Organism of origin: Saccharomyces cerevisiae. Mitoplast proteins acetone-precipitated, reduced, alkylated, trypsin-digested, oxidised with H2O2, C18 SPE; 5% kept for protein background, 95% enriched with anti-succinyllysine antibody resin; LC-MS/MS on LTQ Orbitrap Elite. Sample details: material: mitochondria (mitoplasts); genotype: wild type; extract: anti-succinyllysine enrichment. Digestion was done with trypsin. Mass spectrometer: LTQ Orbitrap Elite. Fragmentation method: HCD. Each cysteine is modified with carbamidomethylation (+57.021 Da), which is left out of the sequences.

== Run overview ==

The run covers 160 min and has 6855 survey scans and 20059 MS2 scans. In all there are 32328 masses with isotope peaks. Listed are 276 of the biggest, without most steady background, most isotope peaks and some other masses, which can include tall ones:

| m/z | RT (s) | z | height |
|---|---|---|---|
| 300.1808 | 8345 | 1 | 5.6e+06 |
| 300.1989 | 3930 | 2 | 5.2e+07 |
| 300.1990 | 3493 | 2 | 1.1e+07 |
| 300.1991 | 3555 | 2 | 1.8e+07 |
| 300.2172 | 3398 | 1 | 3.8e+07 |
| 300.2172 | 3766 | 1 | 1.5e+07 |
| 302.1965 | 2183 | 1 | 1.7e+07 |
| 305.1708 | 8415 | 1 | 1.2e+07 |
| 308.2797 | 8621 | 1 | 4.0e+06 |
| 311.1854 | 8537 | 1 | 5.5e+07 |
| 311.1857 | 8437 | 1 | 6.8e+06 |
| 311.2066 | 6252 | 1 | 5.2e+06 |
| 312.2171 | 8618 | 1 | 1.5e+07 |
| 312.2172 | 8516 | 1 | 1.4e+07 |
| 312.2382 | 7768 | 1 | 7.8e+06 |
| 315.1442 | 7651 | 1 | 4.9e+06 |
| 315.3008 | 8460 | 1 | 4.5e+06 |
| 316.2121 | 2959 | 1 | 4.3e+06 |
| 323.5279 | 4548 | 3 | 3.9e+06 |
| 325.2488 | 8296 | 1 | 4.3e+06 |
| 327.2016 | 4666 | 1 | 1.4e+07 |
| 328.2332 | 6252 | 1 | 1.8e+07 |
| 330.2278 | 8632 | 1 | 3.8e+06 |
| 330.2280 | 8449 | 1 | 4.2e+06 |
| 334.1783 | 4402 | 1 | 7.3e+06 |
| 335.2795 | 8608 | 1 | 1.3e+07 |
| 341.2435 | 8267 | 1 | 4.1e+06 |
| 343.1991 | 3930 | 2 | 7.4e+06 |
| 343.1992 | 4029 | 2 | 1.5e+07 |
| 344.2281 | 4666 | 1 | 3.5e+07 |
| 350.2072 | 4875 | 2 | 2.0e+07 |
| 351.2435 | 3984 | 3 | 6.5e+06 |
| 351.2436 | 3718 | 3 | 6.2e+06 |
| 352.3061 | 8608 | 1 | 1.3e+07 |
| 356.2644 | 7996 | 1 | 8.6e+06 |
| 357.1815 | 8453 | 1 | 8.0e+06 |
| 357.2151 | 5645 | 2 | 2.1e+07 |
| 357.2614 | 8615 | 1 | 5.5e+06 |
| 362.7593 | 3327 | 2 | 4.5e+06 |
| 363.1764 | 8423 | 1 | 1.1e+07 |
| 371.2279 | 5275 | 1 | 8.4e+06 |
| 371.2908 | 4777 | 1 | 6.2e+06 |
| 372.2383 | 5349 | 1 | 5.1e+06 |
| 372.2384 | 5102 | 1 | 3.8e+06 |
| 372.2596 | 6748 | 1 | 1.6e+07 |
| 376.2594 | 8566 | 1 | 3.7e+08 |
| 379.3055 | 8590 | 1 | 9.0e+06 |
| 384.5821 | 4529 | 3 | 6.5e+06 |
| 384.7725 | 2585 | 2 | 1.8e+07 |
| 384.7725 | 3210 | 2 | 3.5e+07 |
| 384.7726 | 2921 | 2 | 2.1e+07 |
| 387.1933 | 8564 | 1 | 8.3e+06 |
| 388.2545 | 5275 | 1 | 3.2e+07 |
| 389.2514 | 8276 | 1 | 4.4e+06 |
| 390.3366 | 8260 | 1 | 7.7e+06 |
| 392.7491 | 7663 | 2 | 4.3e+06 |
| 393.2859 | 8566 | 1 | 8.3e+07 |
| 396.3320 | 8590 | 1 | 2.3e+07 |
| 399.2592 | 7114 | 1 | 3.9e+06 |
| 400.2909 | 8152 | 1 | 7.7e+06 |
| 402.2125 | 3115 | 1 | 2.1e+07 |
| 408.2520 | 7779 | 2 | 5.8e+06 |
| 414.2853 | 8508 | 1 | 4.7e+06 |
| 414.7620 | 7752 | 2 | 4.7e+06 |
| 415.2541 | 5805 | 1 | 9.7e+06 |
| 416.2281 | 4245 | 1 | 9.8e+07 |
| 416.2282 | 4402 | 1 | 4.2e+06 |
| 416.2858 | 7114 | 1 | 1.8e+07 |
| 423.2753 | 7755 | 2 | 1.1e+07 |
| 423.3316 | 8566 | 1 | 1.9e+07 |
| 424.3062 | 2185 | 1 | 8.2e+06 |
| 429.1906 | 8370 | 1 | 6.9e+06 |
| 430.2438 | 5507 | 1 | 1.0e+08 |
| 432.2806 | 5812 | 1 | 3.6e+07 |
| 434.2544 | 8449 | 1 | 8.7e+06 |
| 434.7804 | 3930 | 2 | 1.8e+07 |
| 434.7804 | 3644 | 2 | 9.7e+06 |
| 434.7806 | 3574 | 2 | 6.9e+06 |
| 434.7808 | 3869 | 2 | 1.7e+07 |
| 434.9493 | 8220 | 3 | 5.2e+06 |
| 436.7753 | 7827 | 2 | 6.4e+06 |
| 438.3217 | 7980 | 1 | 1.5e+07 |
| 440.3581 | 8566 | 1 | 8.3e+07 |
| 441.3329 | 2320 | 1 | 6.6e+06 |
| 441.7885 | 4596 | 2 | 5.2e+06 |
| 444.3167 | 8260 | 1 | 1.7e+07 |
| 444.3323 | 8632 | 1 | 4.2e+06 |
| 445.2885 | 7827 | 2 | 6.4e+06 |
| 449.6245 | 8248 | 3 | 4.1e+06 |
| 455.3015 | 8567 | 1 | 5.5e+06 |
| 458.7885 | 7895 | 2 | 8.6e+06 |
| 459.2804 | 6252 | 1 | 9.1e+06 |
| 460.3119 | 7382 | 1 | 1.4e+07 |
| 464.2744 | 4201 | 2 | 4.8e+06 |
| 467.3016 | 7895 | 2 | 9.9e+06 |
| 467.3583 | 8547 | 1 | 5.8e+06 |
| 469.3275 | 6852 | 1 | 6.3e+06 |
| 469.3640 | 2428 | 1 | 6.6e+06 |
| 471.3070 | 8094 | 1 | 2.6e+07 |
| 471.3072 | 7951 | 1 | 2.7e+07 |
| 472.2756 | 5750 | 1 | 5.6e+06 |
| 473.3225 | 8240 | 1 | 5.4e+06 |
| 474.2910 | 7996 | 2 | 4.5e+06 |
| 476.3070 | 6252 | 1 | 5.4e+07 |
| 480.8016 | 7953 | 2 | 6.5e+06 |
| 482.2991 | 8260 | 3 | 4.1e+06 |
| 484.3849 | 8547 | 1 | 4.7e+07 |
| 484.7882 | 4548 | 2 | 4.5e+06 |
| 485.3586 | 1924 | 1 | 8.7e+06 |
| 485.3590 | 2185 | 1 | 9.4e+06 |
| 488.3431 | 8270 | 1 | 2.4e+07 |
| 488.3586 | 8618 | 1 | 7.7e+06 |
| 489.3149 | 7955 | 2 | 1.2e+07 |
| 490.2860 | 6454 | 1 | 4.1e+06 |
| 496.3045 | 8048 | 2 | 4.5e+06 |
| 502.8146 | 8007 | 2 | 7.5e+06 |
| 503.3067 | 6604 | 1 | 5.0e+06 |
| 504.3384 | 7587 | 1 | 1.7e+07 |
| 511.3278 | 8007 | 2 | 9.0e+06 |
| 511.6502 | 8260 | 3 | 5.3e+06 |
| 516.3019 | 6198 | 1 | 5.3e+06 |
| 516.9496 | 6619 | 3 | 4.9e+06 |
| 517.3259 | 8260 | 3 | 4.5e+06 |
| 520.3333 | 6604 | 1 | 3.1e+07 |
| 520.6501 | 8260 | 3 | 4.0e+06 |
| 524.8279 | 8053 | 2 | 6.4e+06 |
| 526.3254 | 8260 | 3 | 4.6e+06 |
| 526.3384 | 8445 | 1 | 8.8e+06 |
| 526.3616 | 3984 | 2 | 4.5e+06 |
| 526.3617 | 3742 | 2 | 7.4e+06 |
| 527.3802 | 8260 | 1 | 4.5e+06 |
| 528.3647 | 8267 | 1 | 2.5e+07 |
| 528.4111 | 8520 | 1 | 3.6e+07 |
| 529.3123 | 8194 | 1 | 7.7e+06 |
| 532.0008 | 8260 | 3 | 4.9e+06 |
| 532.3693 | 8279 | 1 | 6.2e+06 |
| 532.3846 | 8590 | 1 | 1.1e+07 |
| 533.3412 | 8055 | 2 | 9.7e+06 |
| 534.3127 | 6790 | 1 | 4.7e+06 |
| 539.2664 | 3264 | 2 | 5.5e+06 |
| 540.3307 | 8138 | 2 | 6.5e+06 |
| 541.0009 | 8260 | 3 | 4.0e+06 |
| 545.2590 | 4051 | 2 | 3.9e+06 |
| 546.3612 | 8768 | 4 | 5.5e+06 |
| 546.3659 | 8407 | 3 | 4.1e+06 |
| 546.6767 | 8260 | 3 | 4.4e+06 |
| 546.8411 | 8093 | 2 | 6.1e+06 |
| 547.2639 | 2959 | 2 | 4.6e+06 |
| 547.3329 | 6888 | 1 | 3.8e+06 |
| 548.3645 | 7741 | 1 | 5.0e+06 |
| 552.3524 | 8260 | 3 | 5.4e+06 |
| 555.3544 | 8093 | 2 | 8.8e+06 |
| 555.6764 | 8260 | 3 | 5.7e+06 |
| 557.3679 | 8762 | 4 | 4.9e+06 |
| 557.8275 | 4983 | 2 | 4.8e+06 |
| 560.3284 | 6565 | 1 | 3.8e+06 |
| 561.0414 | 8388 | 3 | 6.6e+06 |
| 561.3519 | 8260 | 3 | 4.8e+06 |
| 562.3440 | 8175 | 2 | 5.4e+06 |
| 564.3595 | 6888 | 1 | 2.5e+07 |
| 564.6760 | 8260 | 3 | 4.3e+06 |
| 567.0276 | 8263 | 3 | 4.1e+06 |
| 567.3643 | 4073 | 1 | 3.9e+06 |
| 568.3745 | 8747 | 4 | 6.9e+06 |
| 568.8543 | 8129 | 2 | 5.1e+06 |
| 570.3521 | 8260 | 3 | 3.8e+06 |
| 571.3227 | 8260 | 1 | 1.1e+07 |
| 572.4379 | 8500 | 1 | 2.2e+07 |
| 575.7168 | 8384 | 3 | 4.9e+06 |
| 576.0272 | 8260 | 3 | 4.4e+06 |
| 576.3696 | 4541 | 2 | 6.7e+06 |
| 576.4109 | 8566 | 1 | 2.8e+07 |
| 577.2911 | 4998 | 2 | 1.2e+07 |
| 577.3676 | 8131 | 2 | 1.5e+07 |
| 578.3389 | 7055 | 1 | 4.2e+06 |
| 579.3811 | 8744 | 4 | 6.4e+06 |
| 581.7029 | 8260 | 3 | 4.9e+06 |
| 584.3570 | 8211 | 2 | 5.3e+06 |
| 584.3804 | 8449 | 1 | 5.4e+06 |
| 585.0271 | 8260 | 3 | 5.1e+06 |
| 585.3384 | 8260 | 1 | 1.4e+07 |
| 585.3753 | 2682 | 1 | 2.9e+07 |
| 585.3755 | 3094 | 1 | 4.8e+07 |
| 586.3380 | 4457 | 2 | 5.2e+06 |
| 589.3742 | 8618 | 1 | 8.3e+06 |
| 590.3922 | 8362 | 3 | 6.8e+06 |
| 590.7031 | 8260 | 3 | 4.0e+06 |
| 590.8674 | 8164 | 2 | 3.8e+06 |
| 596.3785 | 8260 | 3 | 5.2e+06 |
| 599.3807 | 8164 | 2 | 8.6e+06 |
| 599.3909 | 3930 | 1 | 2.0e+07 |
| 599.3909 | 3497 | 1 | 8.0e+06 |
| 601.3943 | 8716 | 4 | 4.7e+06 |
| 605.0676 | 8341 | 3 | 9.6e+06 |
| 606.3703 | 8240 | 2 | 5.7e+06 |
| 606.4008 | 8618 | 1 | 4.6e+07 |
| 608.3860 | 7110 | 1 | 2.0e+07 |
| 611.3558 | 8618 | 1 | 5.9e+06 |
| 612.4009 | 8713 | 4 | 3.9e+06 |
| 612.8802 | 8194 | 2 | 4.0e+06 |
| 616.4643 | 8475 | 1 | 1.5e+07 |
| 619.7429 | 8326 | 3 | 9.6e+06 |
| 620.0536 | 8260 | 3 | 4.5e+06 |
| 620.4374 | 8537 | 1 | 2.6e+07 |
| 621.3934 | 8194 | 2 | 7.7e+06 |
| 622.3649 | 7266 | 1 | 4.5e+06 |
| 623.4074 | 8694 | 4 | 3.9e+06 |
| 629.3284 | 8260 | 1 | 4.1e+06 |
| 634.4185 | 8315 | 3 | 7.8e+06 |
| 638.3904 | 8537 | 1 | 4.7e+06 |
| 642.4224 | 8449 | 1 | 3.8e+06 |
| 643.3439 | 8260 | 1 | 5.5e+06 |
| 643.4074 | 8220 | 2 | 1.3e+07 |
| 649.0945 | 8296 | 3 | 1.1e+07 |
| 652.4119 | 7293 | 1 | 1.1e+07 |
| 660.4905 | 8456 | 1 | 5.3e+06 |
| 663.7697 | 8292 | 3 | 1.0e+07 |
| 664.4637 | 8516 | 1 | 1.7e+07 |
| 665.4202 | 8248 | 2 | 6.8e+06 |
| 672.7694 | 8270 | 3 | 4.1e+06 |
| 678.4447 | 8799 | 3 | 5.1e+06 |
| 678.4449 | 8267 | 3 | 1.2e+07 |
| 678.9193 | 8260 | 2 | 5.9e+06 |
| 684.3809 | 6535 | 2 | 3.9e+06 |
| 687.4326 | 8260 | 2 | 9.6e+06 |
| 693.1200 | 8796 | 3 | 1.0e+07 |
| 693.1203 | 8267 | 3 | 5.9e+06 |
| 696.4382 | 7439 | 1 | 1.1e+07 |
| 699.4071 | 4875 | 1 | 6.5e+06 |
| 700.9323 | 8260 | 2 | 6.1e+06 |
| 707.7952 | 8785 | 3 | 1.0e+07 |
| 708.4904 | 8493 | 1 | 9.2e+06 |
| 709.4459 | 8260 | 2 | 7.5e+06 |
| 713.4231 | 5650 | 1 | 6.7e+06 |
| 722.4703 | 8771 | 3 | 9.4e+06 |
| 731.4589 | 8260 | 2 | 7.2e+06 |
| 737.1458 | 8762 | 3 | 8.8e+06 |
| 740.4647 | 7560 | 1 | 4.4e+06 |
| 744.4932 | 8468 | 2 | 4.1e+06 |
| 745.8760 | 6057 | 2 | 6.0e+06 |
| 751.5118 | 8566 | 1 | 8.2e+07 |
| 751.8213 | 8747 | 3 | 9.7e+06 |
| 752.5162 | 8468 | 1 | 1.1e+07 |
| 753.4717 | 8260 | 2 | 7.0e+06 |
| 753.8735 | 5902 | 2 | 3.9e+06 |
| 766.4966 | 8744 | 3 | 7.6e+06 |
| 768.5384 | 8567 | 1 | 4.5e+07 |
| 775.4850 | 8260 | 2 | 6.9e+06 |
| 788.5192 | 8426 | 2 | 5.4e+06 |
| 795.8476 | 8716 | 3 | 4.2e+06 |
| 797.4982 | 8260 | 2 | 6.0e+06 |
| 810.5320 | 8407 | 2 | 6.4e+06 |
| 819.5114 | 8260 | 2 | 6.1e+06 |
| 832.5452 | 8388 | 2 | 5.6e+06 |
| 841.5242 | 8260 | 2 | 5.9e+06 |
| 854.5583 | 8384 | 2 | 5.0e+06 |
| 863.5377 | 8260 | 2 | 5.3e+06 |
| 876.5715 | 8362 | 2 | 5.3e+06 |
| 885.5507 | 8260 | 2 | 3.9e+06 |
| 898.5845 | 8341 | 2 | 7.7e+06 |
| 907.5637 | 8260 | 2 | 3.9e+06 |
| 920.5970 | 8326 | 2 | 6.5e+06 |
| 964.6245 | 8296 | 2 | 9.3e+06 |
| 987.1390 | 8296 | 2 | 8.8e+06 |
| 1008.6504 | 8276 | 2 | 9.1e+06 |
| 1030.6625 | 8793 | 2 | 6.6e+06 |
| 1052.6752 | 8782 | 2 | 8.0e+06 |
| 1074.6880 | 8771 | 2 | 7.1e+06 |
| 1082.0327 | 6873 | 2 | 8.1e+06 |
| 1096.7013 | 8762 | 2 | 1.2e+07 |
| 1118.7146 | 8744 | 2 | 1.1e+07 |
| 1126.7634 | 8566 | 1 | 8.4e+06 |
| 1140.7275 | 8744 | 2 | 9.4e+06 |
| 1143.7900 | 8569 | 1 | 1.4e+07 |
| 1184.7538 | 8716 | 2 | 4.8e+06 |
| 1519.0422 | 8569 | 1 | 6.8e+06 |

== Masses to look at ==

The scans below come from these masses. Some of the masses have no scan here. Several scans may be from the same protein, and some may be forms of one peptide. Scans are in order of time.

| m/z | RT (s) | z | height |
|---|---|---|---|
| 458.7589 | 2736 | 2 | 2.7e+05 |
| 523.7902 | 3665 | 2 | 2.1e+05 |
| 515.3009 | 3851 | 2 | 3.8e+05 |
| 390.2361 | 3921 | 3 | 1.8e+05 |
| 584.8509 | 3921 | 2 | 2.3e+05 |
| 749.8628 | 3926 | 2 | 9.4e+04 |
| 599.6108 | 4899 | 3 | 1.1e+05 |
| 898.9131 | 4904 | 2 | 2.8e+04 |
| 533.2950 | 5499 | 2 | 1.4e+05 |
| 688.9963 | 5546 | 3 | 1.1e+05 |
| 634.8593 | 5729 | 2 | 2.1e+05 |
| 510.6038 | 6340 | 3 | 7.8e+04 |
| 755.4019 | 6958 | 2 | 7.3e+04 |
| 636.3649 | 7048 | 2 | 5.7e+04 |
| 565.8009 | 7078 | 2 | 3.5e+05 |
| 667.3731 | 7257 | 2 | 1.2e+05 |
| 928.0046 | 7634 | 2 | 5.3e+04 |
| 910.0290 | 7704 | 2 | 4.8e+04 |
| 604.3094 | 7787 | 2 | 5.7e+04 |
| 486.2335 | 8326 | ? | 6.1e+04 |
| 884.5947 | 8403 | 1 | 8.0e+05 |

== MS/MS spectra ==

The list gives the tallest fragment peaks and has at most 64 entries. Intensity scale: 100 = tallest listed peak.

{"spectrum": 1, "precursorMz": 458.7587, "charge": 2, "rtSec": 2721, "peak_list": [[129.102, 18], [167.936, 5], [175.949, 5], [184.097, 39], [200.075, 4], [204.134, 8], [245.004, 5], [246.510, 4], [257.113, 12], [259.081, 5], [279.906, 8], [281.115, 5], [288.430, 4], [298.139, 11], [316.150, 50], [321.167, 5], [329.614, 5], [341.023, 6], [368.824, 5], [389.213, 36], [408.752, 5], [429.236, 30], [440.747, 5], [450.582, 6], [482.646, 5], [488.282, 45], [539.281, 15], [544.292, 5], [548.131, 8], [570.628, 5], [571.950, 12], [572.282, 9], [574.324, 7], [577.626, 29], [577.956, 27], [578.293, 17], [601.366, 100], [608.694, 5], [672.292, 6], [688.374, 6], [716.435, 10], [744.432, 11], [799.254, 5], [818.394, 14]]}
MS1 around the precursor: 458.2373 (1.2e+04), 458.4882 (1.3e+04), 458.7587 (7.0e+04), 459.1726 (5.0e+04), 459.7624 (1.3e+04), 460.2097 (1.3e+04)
What each peak is: y2 = 204.13; y4 = 389.21; y5 = 488.28; y6 = 601.37; b2 = 316.15; b3 = 429.24; y1-H2O = 129.10; b2-H2O = 298.14
Top hit: SK(+100.02)LVGQGK - 90%

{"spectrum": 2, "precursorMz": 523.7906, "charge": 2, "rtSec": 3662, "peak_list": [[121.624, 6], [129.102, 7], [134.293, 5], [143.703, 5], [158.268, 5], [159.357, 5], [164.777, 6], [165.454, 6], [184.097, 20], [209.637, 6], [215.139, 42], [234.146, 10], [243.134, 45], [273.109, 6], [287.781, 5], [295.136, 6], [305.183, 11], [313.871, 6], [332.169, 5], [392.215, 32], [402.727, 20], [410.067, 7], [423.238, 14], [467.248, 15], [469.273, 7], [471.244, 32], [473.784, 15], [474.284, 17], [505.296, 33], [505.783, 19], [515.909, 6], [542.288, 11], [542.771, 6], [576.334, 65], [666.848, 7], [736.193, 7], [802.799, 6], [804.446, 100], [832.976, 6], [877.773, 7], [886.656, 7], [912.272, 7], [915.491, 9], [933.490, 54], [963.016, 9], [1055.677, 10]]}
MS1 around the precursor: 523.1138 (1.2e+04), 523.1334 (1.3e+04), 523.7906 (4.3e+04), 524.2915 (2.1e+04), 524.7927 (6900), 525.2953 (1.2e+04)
What each peak is: y2 = 234.15; y3 = 305.18; y4 = 392.22; y5 = 505.30; y6 = 576.33; y7 = 804.45; y7^2 = 402.73; y8 = 933.49; y8^2 = 467.25; b2 = 243.13; b3 = 471.24; b4 = 542.29; y1-H2O = 129.10; a2 = 215.14
Top hit: IEK(+100.02)ALSASK - 99%

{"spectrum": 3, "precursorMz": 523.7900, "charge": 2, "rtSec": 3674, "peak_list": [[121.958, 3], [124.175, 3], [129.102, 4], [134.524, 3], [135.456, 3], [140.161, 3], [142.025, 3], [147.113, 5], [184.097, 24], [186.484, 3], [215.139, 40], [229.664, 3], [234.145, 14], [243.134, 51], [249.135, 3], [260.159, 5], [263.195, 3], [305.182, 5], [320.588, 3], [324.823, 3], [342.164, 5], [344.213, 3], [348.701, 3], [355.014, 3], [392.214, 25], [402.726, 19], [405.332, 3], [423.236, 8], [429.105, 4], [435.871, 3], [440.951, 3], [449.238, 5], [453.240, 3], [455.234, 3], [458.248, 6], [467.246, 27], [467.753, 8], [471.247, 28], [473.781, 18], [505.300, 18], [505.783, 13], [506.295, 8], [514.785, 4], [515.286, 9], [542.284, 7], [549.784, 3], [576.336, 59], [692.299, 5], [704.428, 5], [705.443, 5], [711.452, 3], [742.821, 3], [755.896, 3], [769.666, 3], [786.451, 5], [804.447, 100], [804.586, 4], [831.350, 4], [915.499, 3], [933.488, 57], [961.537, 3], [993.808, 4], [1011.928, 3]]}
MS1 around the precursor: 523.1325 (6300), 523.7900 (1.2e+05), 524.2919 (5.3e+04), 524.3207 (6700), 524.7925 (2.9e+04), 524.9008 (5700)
Same precursor as scan 2 and at about the same time. Recurring here: scan 2's y3, y4, y5, y6, y7, y7^2, y8 and y8^2.
What each peak is: y1 = 147.11; y2 = 234.15; y3 = 305.18; y4 = 392.21; y5 = 505.30; y6 = 576.34; y7 = 804.45; y7^2 = 402.73; y8 = 933.49; y8^2 = 467.25; b2 = 243.13; b3 = 471.25; b4 = 542.28; y1-H2O = 129.10; y8-H2O^2 = 458.25; a2 = 215.14; precursor-H2O^2 = 514.79
Top hit: IEK(+100.02)ALSASK - 99%

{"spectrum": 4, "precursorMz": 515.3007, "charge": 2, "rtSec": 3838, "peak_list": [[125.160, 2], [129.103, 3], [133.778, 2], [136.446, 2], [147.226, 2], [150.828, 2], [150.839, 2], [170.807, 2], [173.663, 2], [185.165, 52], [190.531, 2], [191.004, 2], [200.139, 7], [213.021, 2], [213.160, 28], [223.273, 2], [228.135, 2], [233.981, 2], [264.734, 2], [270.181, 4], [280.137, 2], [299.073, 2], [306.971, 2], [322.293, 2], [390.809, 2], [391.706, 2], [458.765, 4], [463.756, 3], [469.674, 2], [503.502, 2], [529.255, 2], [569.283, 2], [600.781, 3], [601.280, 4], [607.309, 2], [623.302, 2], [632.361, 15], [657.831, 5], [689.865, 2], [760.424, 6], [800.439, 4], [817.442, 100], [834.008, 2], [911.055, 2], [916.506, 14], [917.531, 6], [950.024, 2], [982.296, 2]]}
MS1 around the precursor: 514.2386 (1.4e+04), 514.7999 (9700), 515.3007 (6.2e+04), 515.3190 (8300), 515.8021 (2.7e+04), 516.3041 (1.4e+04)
What each peak is: y5 = 632.36; y6 = 760.42; y7 = 817.44; y8 = 916.51; b2 = 213.16; b3 = 270.18; y1-H2O = 129.10; a2 = 185.17
Top hit: LVGQGK(+100.02)SLK - 55%; or LVGQGKSLK(+100.02) - 45%

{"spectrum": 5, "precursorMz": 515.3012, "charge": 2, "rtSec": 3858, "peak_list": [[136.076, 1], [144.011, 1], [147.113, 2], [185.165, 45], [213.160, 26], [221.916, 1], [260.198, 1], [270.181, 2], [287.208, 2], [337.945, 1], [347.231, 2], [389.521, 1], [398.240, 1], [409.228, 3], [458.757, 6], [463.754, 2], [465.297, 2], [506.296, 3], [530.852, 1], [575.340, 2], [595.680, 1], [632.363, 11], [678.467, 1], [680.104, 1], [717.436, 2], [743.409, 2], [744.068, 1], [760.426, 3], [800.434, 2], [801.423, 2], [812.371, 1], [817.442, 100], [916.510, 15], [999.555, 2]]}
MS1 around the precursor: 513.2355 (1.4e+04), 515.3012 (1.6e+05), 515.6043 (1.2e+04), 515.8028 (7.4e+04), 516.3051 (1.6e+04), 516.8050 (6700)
What each peak is: y1 = 147.11; y2 = 260.20; y3 = 347.23; y4 = 575.34; y5 = 632.36; y6 = 760.43; y7 = 817.44; y7^2 = 409.23; y8 = 916.51; y8^2 = 458.76; b2 = 213.16; b3 = 270.18; b4 = 398.24; a2 = 185.17; precursor-H2O^2 = 506.30
Top hit: LVGQGK(+100.02)SLK - 99%

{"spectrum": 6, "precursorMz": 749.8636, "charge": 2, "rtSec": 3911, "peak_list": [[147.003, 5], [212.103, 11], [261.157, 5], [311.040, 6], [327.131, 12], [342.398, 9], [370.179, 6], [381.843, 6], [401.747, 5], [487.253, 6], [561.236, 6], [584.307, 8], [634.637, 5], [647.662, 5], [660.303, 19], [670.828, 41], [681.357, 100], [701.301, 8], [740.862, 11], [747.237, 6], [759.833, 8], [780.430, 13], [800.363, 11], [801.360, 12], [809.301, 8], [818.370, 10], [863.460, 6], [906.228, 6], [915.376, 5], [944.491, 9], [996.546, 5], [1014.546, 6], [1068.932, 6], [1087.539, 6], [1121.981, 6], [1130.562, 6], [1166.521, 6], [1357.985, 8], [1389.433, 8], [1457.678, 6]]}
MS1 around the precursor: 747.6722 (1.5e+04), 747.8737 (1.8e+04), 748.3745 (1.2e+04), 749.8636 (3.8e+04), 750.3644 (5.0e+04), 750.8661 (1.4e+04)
What each peak is: y2 = 261.16; y4 = 487.25; y5 = 584.31; y6 = 681.36; y7 = 780.43; y12^2 = 670.83; b8 = 818.37; b7-H2O = 701.30; b8-H2O = 800.36; precursor-H2O^2 = 740.86; int PN = 212.10; int PND = 327.13; int PNDAY = 561.24; int PNDAYV = 660.30; b8-H2O isotope = 801.36
Top hit: GTPNDAYVPPPENK - 99%

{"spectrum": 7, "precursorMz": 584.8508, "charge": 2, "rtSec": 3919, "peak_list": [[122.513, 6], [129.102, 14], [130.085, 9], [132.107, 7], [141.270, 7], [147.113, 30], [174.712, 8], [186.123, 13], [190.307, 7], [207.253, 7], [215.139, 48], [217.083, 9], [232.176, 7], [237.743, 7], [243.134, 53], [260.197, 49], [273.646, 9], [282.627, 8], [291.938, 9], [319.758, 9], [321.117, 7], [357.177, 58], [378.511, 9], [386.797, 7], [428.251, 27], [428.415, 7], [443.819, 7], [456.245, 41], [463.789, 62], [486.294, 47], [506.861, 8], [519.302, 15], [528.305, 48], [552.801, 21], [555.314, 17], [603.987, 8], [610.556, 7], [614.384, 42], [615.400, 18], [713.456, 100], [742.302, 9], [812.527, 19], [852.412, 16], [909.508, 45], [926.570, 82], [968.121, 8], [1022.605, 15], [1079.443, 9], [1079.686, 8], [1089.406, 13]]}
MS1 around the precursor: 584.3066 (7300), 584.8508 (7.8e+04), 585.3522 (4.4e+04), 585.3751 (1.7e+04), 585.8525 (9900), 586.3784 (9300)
What each peak is: y1 = 147.11; y2 = 260.20; y4 = 486.29; y5 = 614.38; y6 = 713.46; y7 = 812.53; y8 = 926.57; y8^2 = 463.79; y9^2 = 528.31; b2 = 243.13; b3 = 357.18; b4 = 456.25; b5 = 555.31; b8 = 909.51; y1-H2O = 129.10; y1-NH3 = 130.09; y9-H2O^2 = 519.30; a2 = 215.14; a4 = 428.25
Top hit: LENVVKPEIK - 99%

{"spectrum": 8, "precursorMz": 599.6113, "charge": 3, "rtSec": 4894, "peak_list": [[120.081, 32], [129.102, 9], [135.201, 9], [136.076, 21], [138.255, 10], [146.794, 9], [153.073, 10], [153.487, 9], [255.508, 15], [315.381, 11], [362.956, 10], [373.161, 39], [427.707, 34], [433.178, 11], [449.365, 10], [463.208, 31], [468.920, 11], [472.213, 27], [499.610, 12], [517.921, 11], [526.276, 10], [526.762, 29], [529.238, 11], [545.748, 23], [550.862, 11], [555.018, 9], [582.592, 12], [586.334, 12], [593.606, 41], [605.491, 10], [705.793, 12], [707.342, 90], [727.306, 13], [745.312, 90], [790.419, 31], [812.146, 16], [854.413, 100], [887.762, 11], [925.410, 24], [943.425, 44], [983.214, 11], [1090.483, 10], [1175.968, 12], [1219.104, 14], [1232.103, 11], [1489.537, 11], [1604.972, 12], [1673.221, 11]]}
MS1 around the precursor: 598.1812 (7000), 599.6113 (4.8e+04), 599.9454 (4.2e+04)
What each peak is: y6 = 707.34; y7 = 854.41; y7^2 = 427.71; y9^2 = 526.76; b3 = 529.24; b5 = 745.31; b5^2 = 373.16; b7 = 943.43; b7^2 = 472.21; b8 = 1090.48; b8^2 = 545.75; y1-H2O = 129.10; b5-H2O = 727.31; b7-H2O = 925.41; b7-H2O^2 = 463.21; precursor-H2O^3 = 593.61; int GM(+15.99)DL = 433.18; immonium F = 120.08; immonium Y = 136.08
Top hit: YK(+100.02)HTDPTFGM(+15.99)DLQK - 90%

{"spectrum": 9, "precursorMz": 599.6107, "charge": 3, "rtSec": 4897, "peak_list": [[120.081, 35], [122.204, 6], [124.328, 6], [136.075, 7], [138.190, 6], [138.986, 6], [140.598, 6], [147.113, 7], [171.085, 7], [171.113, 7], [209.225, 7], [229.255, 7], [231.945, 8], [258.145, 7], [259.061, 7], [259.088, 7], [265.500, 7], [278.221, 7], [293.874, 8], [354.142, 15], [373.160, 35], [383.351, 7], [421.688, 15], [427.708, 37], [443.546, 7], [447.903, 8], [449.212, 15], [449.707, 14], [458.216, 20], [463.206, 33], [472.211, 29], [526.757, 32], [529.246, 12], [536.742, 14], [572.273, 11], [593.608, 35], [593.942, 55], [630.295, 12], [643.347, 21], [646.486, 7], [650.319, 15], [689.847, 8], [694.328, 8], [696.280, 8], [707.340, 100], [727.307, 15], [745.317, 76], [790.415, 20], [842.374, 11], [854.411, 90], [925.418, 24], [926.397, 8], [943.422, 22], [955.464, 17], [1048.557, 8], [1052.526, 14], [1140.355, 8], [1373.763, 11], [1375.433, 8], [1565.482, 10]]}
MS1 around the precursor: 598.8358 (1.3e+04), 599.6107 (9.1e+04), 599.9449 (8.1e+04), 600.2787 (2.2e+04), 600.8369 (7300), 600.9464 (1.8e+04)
Same precursor as scan 8 and at about the same time. Recurring here: that scan's b5, b5^2, b7, b7^2, y6, y7, y7^2 and y9^2.
What each peak is: y1 = 147.11; y5 = 650.32; y6 = 707.34; y7 = 854.41; y7^2 = 427.71; y8 = 955.46; y9 = 1052.53; y9^2 = 526.76; b3 = 529.25; b4 = 630.30; b5 = 745.32; b5^2 = 373.16; b6 = 842.37; b6^2 = 421.69; b7 = 943.42; b7^2 = 472.21; y2-NH3 = 258.15; y6-CH4SO = 643.35; y7-CH4SO = 790.42; y12-H2O^2 = 694.33; b5-H2O = 727.31; b7-H2O = 925.42; b7-NH3 = 926.40; b7-H2O^2 = 463.21; b8-H2O^2 = 536.74; b11-H2O^2 = 696.28; precursor-H2O^3 = 593.61; precursor-NH3^3 = 593.94; int HTD = 354.14; immonium F = 120.08; immonium Y = 136.08
Top hit: YK(+100.02)HTDPTFGM(+15.99)DLQK - 99%

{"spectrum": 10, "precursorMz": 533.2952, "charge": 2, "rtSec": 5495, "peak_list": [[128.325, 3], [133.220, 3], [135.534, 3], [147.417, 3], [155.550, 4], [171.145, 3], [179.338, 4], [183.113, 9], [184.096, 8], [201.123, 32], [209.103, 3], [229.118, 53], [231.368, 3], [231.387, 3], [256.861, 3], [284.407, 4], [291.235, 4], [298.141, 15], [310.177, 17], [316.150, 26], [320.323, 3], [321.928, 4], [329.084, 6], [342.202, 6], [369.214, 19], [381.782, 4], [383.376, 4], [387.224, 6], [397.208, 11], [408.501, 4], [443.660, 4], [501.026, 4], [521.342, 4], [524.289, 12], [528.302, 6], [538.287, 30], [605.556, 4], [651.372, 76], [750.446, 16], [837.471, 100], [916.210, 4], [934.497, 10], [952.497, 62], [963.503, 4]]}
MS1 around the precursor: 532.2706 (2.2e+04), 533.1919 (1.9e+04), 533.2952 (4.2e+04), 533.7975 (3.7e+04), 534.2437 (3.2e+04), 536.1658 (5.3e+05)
What each peak is: y2 = 310.18; y3 = 538.29; y4 = 651.37; y5 = 750.45; y6 = 837.47; y7 = 952.50; b2 = 229.12; b3 = 316.15; b5 = 528.30; b3-H2O = 298.14; b4-H2O = 397.21; a2 = 201.12; precursor-H2O^2 = 524.29; int LK(+100.02) = 342.20
Top hit: LDSVLK(+100.02)YK - 95%

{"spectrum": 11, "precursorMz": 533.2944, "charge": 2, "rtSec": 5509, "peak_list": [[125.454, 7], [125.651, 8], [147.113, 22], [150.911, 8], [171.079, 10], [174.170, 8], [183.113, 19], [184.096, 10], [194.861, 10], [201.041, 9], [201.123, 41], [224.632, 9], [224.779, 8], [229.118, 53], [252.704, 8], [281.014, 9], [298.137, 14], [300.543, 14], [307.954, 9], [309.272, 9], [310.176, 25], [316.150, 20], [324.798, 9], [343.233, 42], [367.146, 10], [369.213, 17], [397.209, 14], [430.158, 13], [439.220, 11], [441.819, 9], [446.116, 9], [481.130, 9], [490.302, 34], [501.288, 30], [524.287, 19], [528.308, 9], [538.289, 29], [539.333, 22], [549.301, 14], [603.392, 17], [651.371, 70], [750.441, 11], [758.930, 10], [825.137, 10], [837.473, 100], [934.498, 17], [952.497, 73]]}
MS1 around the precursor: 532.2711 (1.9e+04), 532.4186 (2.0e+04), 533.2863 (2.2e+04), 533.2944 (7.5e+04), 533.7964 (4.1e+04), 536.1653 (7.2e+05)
Same precursor as scan 10 and at about the same time. The peaks in common include that scan's b3, b5, y2, y3, y4, y5, y6 and y7.
What each peak is: y1 = 147.11; y2 = 310.18; y3 = 538.29; y4 = 651.37; y5 = 750.44; y6 = 837.47; y7 = 952.50; b2 = 229.12; b3 = 316.15; b5 = 528.31; b3-H2O = 298.14; b4-H2O = 397.21; a2 = 201.12; precursor-H2O^2 = 524.29
Top hit: LDSVLK(+100.02)YK - 99%

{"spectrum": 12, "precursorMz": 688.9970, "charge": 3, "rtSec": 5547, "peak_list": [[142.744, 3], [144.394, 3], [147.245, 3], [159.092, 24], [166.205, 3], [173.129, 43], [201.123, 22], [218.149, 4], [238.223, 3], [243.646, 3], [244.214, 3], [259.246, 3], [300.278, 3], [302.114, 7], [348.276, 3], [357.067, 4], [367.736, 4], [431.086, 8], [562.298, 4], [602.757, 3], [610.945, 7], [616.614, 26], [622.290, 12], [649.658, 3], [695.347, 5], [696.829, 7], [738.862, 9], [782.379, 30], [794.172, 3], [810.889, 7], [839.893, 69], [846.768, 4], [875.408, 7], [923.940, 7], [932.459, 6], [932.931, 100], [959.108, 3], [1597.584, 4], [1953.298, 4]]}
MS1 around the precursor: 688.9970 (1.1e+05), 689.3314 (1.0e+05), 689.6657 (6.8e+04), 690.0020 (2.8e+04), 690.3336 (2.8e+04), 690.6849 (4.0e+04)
What each peak is: y2 = 218.15; y11^2 = 695.35; y12^2 = 738.86; y13^2 = 782.38; y14^2 = 839.89; y15^2 = 932.93; y15^3 = 622.29; b2 = 201.12; a2 = 173.13; int WD = 302.11; immonium W = 159.09
Top hit: SLWDSSEK(+100.02)DNSQKIEAK - 35%; or SLWDSSEKDNSQK(+100.02)IEAK - 35%; or SLWDSSEKDNSQKIEAK(+100.02) - 15%

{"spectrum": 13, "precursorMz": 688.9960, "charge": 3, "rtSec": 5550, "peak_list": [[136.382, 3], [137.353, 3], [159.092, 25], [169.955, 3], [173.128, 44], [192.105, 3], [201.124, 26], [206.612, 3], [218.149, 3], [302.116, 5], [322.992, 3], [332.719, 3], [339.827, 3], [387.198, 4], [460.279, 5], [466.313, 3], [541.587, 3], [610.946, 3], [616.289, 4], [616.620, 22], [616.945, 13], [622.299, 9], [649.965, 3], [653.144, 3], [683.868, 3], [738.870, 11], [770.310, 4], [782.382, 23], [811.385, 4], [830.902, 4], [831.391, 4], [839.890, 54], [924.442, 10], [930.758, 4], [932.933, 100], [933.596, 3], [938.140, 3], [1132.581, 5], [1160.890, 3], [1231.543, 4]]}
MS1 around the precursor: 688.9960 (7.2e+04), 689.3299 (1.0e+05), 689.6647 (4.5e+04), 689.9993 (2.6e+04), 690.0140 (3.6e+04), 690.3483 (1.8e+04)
What each peak is: y2 = 218.15; y4 = 460.28; y12^2 = 738.87; y13^2 = 782.38; y14^2 = 839.89; y15^2 = 932.93; b2 = 201.12; b3 = 387.20; y14-H2O^2 = 830.90; y14-NH3^2 = 831.39; b11-H2O = 1231.54; a2 = 173.13; int WD = 302.12; immonium W = 159.09
Top hit: SLWDSSEKDNSQK(+100.02)IEAK - 60%; or SLWDSSEK(+100.02)DNSQKIEAK - 25%

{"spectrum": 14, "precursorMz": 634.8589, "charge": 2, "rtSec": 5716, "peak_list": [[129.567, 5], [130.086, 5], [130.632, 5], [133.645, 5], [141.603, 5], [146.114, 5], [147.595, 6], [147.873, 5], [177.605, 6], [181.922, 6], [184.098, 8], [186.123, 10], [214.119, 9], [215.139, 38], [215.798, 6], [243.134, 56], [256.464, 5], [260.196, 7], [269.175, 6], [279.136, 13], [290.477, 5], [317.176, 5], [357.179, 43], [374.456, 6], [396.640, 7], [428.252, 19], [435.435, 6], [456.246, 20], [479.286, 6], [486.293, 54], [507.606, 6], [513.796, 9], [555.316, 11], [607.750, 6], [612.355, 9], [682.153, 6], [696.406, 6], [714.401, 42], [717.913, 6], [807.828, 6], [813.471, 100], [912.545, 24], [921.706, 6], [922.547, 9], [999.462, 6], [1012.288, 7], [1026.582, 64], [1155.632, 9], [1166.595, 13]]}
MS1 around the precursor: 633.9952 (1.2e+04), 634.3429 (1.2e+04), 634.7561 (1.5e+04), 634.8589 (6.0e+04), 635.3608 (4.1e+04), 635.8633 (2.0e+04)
Against scan 7, this peptide measures about 100.02 Da heavier. The peaks in common include that scan's b2, b3, b4, b5, y2 and y4. Shifted by that mass, divided by the ion's charge: that scan's y5 to 714.40, y6 to 813.47, y7 to 912.55, y8 to 1026.58, y8^2 to 513.80.
What each peak is: y2 = 260.20; y4 = 486.29; y5 = 714.40; y6 = 813.47; y7 = 912.55; y8 = 1026.58; y8^2 = 513.80; y9 = 1155.63; b2 = 243.13; b3 = 357.18; b4 = 456.25; b5 = 555.32; y1-NH3 = 130.09; a2 = 215.14; a4 = 428.25; int NV-CO = 186.12; int NV = 214.12
Top hit: LENVVK(+100.02)PEIK - 99%

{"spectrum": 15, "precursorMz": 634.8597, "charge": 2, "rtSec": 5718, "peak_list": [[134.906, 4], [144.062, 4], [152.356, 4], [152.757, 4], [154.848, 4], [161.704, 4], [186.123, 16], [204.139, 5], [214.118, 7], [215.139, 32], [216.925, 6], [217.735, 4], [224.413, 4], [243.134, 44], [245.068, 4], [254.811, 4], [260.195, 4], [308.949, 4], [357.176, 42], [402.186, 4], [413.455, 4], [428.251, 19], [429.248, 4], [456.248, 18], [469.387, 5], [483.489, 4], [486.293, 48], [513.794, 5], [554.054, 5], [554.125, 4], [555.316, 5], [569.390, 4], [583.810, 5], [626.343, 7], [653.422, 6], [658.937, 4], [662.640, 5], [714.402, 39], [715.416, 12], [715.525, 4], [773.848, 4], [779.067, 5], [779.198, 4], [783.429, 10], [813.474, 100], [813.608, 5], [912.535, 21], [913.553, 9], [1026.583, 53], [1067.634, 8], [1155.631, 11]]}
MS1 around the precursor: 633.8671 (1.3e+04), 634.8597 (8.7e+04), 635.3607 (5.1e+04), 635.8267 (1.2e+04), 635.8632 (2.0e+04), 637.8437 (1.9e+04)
The same precursor as scan 14 and at about the same time. Shared peaks include that scan's y2, y4, y5, y6, y7, y8, y8^2 and y9.
What each peak is: y2 = 260.20; y4 = 486.29; y5 = 714.40; y6 = 813.47; y7 = 912.54; y8 = 1026.58; y8^2 = 513.79; y9 = 1155.63; b2 = 243.13; b3 = 357.18; b4 = 456.25; b5 = 555.32; b6 = 783.43; a2 = 215.14; a4 = 428.25; precursor-NH3^2 = 626.34; int NV-CO = 186.12; int NV = 214.12
Top hit: LENVVK(+100.02)PEIK - 99%

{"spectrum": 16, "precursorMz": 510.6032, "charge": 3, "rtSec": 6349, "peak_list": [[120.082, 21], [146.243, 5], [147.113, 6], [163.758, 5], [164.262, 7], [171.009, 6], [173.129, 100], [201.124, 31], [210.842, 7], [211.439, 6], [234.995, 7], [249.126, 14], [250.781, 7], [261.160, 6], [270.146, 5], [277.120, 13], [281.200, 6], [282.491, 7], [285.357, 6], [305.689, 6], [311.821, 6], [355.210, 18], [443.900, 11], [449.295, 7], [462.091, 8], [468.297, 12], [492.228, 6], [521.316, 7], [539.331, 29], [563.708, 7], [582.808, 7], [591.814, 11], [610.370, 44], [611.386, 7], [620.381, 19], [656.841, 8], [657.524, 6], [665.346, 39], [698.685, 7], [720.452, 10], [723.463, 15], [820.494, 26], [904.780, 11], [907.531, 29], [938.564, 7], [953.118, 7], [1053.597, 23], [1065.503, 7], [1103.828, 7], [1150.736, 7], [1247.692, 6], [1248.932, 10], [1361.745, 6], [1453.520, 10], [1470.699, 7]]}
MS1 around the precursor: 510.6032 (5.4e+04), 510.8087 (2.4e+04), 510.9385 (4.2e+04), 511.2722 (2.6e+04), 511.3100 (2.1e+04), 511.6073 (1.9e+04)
What each peak is: nothing assigned
Top hit: none found

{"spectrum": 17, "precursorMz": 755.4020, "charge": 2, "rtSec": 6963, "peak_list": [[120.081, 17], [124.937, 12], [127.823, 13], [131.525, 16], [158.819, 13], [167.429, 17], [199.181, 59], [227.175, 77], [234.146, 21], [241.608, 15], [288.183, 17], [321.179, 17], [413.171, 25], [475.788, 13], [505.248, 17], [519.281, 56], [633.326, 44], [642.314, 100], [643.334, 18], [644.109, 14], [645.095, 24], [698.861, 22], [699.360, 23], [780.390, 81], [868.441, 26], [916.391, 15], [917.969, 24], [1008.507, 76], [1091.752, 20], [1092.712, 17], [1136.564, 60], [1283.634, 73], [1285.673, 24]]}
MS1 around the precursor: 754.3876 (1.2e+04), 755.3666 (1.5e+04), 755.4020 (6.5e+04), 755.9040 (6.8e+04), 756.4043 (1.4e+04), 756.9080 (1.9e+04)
What each peak is: y2 = 234.15; y3 = 321.18; y5 = 519.28; y6 = 633.33; y7 = 780.39; y8 = 1008.51; y9 = 1136.56; y10 = 1283.63; y10^2 = 642.31; y11^2 = 698.86; b2 = 227.18; a2 = 199.18; immonium F = 120.08; y11^2 isotope = 699.36
Top hit: ILFQK(+100.02)FNPTSSK - 99%

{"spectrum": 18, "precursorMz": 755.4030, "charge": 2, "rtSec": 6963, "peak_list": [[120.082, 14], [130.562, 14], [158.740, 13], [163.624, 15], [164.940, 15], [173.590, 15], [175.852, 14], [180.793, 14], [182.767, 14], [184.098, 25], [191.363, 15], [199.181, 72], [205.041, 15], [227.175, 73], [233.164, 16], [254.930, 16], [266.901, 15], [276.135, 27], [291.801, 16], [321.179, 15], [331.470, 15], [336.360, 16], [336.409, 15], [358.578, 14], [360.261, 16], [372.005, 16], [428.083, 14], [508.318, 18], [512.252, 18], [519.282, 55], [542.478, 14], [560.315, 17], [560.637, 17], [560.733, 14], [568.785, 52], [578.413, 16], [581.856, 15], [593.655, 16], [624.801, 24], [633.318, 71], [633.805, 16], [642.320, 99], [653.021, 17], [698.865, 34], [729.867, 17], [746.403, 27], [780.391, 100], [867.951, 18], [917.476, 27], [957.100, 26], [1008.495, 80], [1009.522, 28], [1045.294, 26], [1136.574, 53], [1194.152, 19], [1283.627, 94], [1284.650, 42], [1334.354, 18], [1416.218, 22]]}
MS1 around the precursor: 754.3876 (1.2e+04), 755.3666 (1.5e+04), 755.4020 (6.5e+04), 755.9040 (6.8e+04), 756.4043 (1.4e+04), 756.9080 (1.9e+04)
The same precursor as scan 17 and at about the same time. The peaks in common include that scan's y5, y6, y7, y8, y9, y10, y10^2 and y11^2.
What each peak is: y3 = 321.18; y5 = 519.28; y6 = 633.32; y7 = 780.39; y8 = 1008.50; y9 = 1136.57; y9^2 = 568.79; y10 = 1283.63; y10^2 = 642.32; y11^2 = 698.87; b2 = 227.18; y10-NH3^2 = 633.81; a2 = 199.18; precursor-H2O^2 = 746.40; int FQ = 276.14; immonium F = 120.08
Top hit: ILFQK(+100.02)FNPTSSK - 99%

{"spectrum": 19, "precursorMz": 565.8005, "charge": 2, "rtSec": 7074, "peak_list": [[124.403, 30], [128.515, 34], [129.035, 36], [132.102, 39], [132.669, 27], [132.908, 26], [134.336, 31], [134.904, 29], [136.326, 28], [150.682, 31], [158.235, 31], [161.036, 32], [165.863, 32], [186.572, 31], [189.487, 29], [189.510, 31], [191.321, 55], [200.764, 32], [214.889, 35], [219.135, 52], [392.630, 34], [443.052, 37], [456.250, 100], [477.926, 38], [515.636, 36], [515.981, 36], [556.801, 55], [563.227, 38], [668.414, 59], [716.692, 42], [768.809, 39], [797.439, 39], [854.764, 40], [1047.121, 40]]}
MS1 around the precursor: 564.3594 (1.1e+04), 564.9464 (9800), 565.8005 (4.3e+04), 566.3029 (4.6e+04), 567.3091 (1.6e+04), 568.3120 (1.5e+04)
What each peak is: y1 = 132.10; y2 = 219.14; b3 = 456.25; b6 = 797.44; precursor-H2O^2 = 556.80
Top hit: LNK(+100.02)VLEDSI - 65%

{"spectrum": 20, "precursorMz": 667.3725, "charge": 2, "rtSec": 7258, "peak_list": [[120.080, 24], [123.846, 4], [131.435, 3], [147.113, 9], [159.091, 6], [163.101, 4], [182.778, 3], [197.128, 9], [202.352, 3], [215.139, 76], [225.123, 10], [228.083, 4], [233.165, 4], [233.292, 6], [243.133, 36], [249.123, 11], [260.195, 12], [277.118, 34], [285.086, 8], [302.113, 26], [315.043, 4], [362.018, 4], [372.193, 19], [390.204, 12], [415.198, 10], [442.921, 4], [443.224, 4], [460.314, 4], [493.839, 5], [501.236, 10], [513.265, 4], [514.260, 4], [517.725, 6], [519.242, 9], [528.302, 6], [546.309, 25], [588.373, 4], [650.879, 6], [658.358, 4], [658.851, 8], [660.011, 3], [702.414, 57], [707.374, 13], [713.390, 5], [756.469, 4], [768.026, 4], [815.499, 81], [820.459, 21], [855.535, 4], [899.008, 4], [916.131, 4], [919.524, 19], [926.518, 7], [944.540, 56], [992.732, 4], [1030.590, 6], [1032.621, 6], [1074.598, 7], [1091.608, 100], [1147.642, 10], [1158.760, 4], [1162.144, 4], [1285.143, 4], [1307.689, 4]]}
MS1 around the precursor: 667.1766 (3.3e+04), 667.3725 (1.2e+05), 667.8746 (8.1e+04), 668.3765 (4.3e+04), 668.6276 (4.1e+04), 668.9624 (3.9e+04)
What each peak is: y1 = 147.11; y2 = 260.20; y4 = 460.31; y5 = 588.37; y6 = 702.41; y7 = 815.50; y8 = 944.54; y9 = 1091.61; y9^2 = 546.31; b2 = 243.13; b3 = 390.20; b4 = 519.24; y8-H2O = 926.52; b2-H2O = 225.12; b3-H2O = 372.19; b4-H2O = 501.24; a2 = 215.14; precursor-H2O^2 = 658.36; precursor-NH3^2 = 658.85; int FE-CO = 249.12; int FE = 277.12; int LNQS = 443.22; immonium F = 120.08
Top hit: EIFELNQSLLK - 99%

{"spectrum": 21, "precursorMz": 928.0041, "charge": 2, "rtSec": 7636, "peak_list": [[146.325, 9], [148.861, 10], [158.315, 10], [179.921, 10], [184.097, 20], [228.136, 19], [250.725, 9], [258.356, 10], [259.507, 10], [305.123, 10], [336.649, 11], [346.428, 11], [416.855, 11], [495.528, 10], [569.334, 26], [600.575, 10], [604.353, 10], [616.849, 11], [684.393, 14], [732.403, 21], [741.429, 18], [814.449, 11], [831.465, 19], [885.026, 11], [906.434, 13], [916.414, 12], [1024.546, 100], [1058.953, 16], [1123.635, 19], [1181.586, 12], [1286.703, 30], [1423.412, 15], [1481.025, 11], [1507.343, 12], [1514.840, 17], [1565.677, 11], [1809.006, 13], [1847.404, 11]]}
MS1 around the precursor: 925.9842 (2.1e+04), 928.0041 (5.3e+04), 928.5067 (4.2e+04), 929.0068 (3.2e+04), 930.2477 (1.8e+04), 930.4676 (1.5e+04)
What each peak is: y6 = 684.39; y7 = 741.43; y9 = 1024.55; y10 = 1123.64; y11 = 1286.70; y13^2 = 814.45; b2 = 228.14; b4 = 569.33; b5 = 732.40; b6 = 831.47
Top hit: NIIK(+100.02)YVPWGPPLETK - 90%

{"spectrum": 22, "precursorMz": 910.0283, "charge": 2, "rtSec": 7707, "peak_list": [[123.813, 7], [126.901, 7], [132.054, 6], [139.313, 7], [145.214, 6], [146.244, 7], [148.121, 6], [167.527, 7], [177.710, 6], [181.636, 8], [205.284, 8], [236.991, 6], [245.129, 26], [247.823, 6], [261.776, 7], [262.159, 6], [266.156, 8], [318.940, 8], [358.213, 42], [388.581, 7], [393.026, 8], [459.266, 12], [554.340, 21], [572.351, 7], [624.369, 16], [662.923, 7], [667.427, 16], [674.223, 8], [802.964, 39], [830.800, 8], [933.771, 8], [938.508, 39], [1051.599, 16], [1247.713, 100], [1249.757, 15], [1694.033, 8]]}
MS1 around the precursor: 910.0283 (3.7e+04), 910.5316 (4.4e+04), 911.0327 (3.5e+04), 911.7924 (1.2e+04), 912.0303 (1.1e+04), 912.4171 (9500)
What each peak is: y8 = 938.51; y9 = 1051.60; y11 = 1247.71; y11^2 = 624.37; y14^2 = 802.96; b4 = 459.27; b5 = 572.35; b5-H2O = 554.34; int PF = 245.13; int IPF = 358.21; int PFLPVL = 667.43
Top hit: TIPFLPVLPQK(+100.02)PGGVR - 40%

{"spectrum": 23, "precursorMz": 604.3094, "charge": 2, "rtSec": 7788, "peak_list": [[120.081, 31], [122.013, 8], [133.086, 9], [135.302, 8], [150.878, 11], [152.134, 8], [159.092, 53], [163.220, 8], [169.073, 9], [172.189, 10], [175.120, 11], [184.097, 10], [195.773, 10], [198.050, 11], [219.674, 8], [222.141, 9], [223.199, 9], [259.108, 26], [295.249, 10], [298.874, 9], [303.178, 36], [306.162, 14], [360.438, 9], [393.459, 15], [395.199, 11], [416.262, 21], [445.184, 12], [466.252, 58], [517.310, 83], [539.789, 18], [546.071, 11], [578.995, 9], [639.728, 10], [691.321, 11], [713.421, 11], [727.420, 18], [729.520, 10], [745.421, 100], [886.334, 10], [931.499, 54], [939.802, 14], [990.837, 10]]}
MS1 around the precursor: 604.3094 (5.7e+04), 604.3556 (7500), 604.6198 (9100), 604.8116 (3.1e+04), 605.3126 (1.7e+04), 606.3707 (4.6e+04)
What each peak is: y1 = 175.12; y2 = 303.18; y3 = 416.26; y4 = 517.31; y5 = 745.42; y6 = 931.50; y6^2 = 466.25; y7^2 = 539.79; b2-H2O = 259.11; b3-H2O = 445.18; immonium F = 120.08; immonium W = 159.09
Top hit: (+42.01)-SFWK(+100.02)TLQR - 99%

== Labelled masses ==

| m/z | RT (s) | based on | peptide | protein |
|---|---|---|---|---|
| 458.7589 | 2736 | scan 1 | SK(+100.02)LVGQGK | ATP5 |
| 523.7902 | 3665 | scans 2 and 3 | IEK(+100.02)ALSASK | ATP5 |
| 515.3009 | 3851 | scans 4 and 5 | LVGQGK(+100.02)SLK | ATP5 |
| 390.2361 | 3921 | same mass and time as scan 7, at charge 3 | LENVVKPEIK | ATP5 |
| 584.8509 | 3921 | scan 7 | LENVVKPEIK | ATP5 |
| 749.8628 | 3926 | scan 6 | GTPNDAYVPPPENK | SDH4 |
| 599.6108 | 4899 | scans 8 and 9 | YK(+100.02)HTDPTFGM(+15.99)DLQK | FMP46 |
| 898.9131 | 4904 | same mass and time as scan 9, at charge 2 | YK(+100.02)HTDPTFGM(+15.99)DLQK | FMP46 |
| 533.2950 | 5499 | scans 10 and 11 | LDSVLK(+100.02)YK | FMP46 |
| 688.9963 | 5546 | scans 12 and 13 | SLWDSSEKDNSQK(+100.02)IEAK (site uncertain) | SDH4 |
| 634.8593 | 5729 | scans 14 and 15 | LENVVK(+100.02)PEIK | ATP5 |
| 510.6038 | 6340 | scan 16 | no label | - |
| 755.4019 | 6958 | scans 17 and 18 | ILFQK(+100.02)FNPTSSK | PUT1 |
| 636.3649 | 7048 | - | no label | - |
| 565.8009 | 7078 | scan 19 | LNK(+100.02)VLEDSI (uncertain) | ATP5, if the peptide is right |
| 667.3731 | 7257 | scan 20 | EIFELNQSLLK | PUT1 |
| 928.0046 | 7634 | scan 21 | NIIK(+100.02)YVPWGPPLETK | PUT1 |
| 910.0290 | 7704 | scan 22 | TIPFLPVLPQK(+100.02)PGGVR (only a guess) | SDH4, if the peptide is right |
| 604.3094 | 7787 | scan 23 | (+42.01)-SFWK(+100.02)TLQR | FMP46 |
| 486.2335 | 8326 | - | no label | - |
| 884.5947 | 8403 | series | probably a PEG-type polymer or detergent, one of a series 44.026 Da apart in neutral mass | - |

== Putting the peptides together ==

- Scans 1, 2, 3, 4, 5, 7, 14 and 15: 4 peptides of ATP synthase subunit 5, mitochondrial (ATP5, P09457). These scans cover residues 154-181 of its 212 residues. Scan 19 may belong here too.
- Scans 6, 12 and 13: 2 peptides of Succinate dehydrogenase [ubiquinone] cytochrome b small subunit, mitochondrial (SDH4, P37298). These scans cover residues 49-62 and 164-180 of its 181 residues. Scan 22 may belong here too.
- Scans 8, 9, 10, 11 and 23: 3 peptides of Putative redox protein FMP46, mitochondrial (FMP46, P36141). These scans cover residues 2-9 and 77-96 of its 133 residues.
- Scans 17, 18, 20 and 21: 3 peptides of Proline dehydrogenase, mitochondrial (PUT1, P09368). These scans cover residues 232-242, 274-285 and 426-440 of its 476 residues.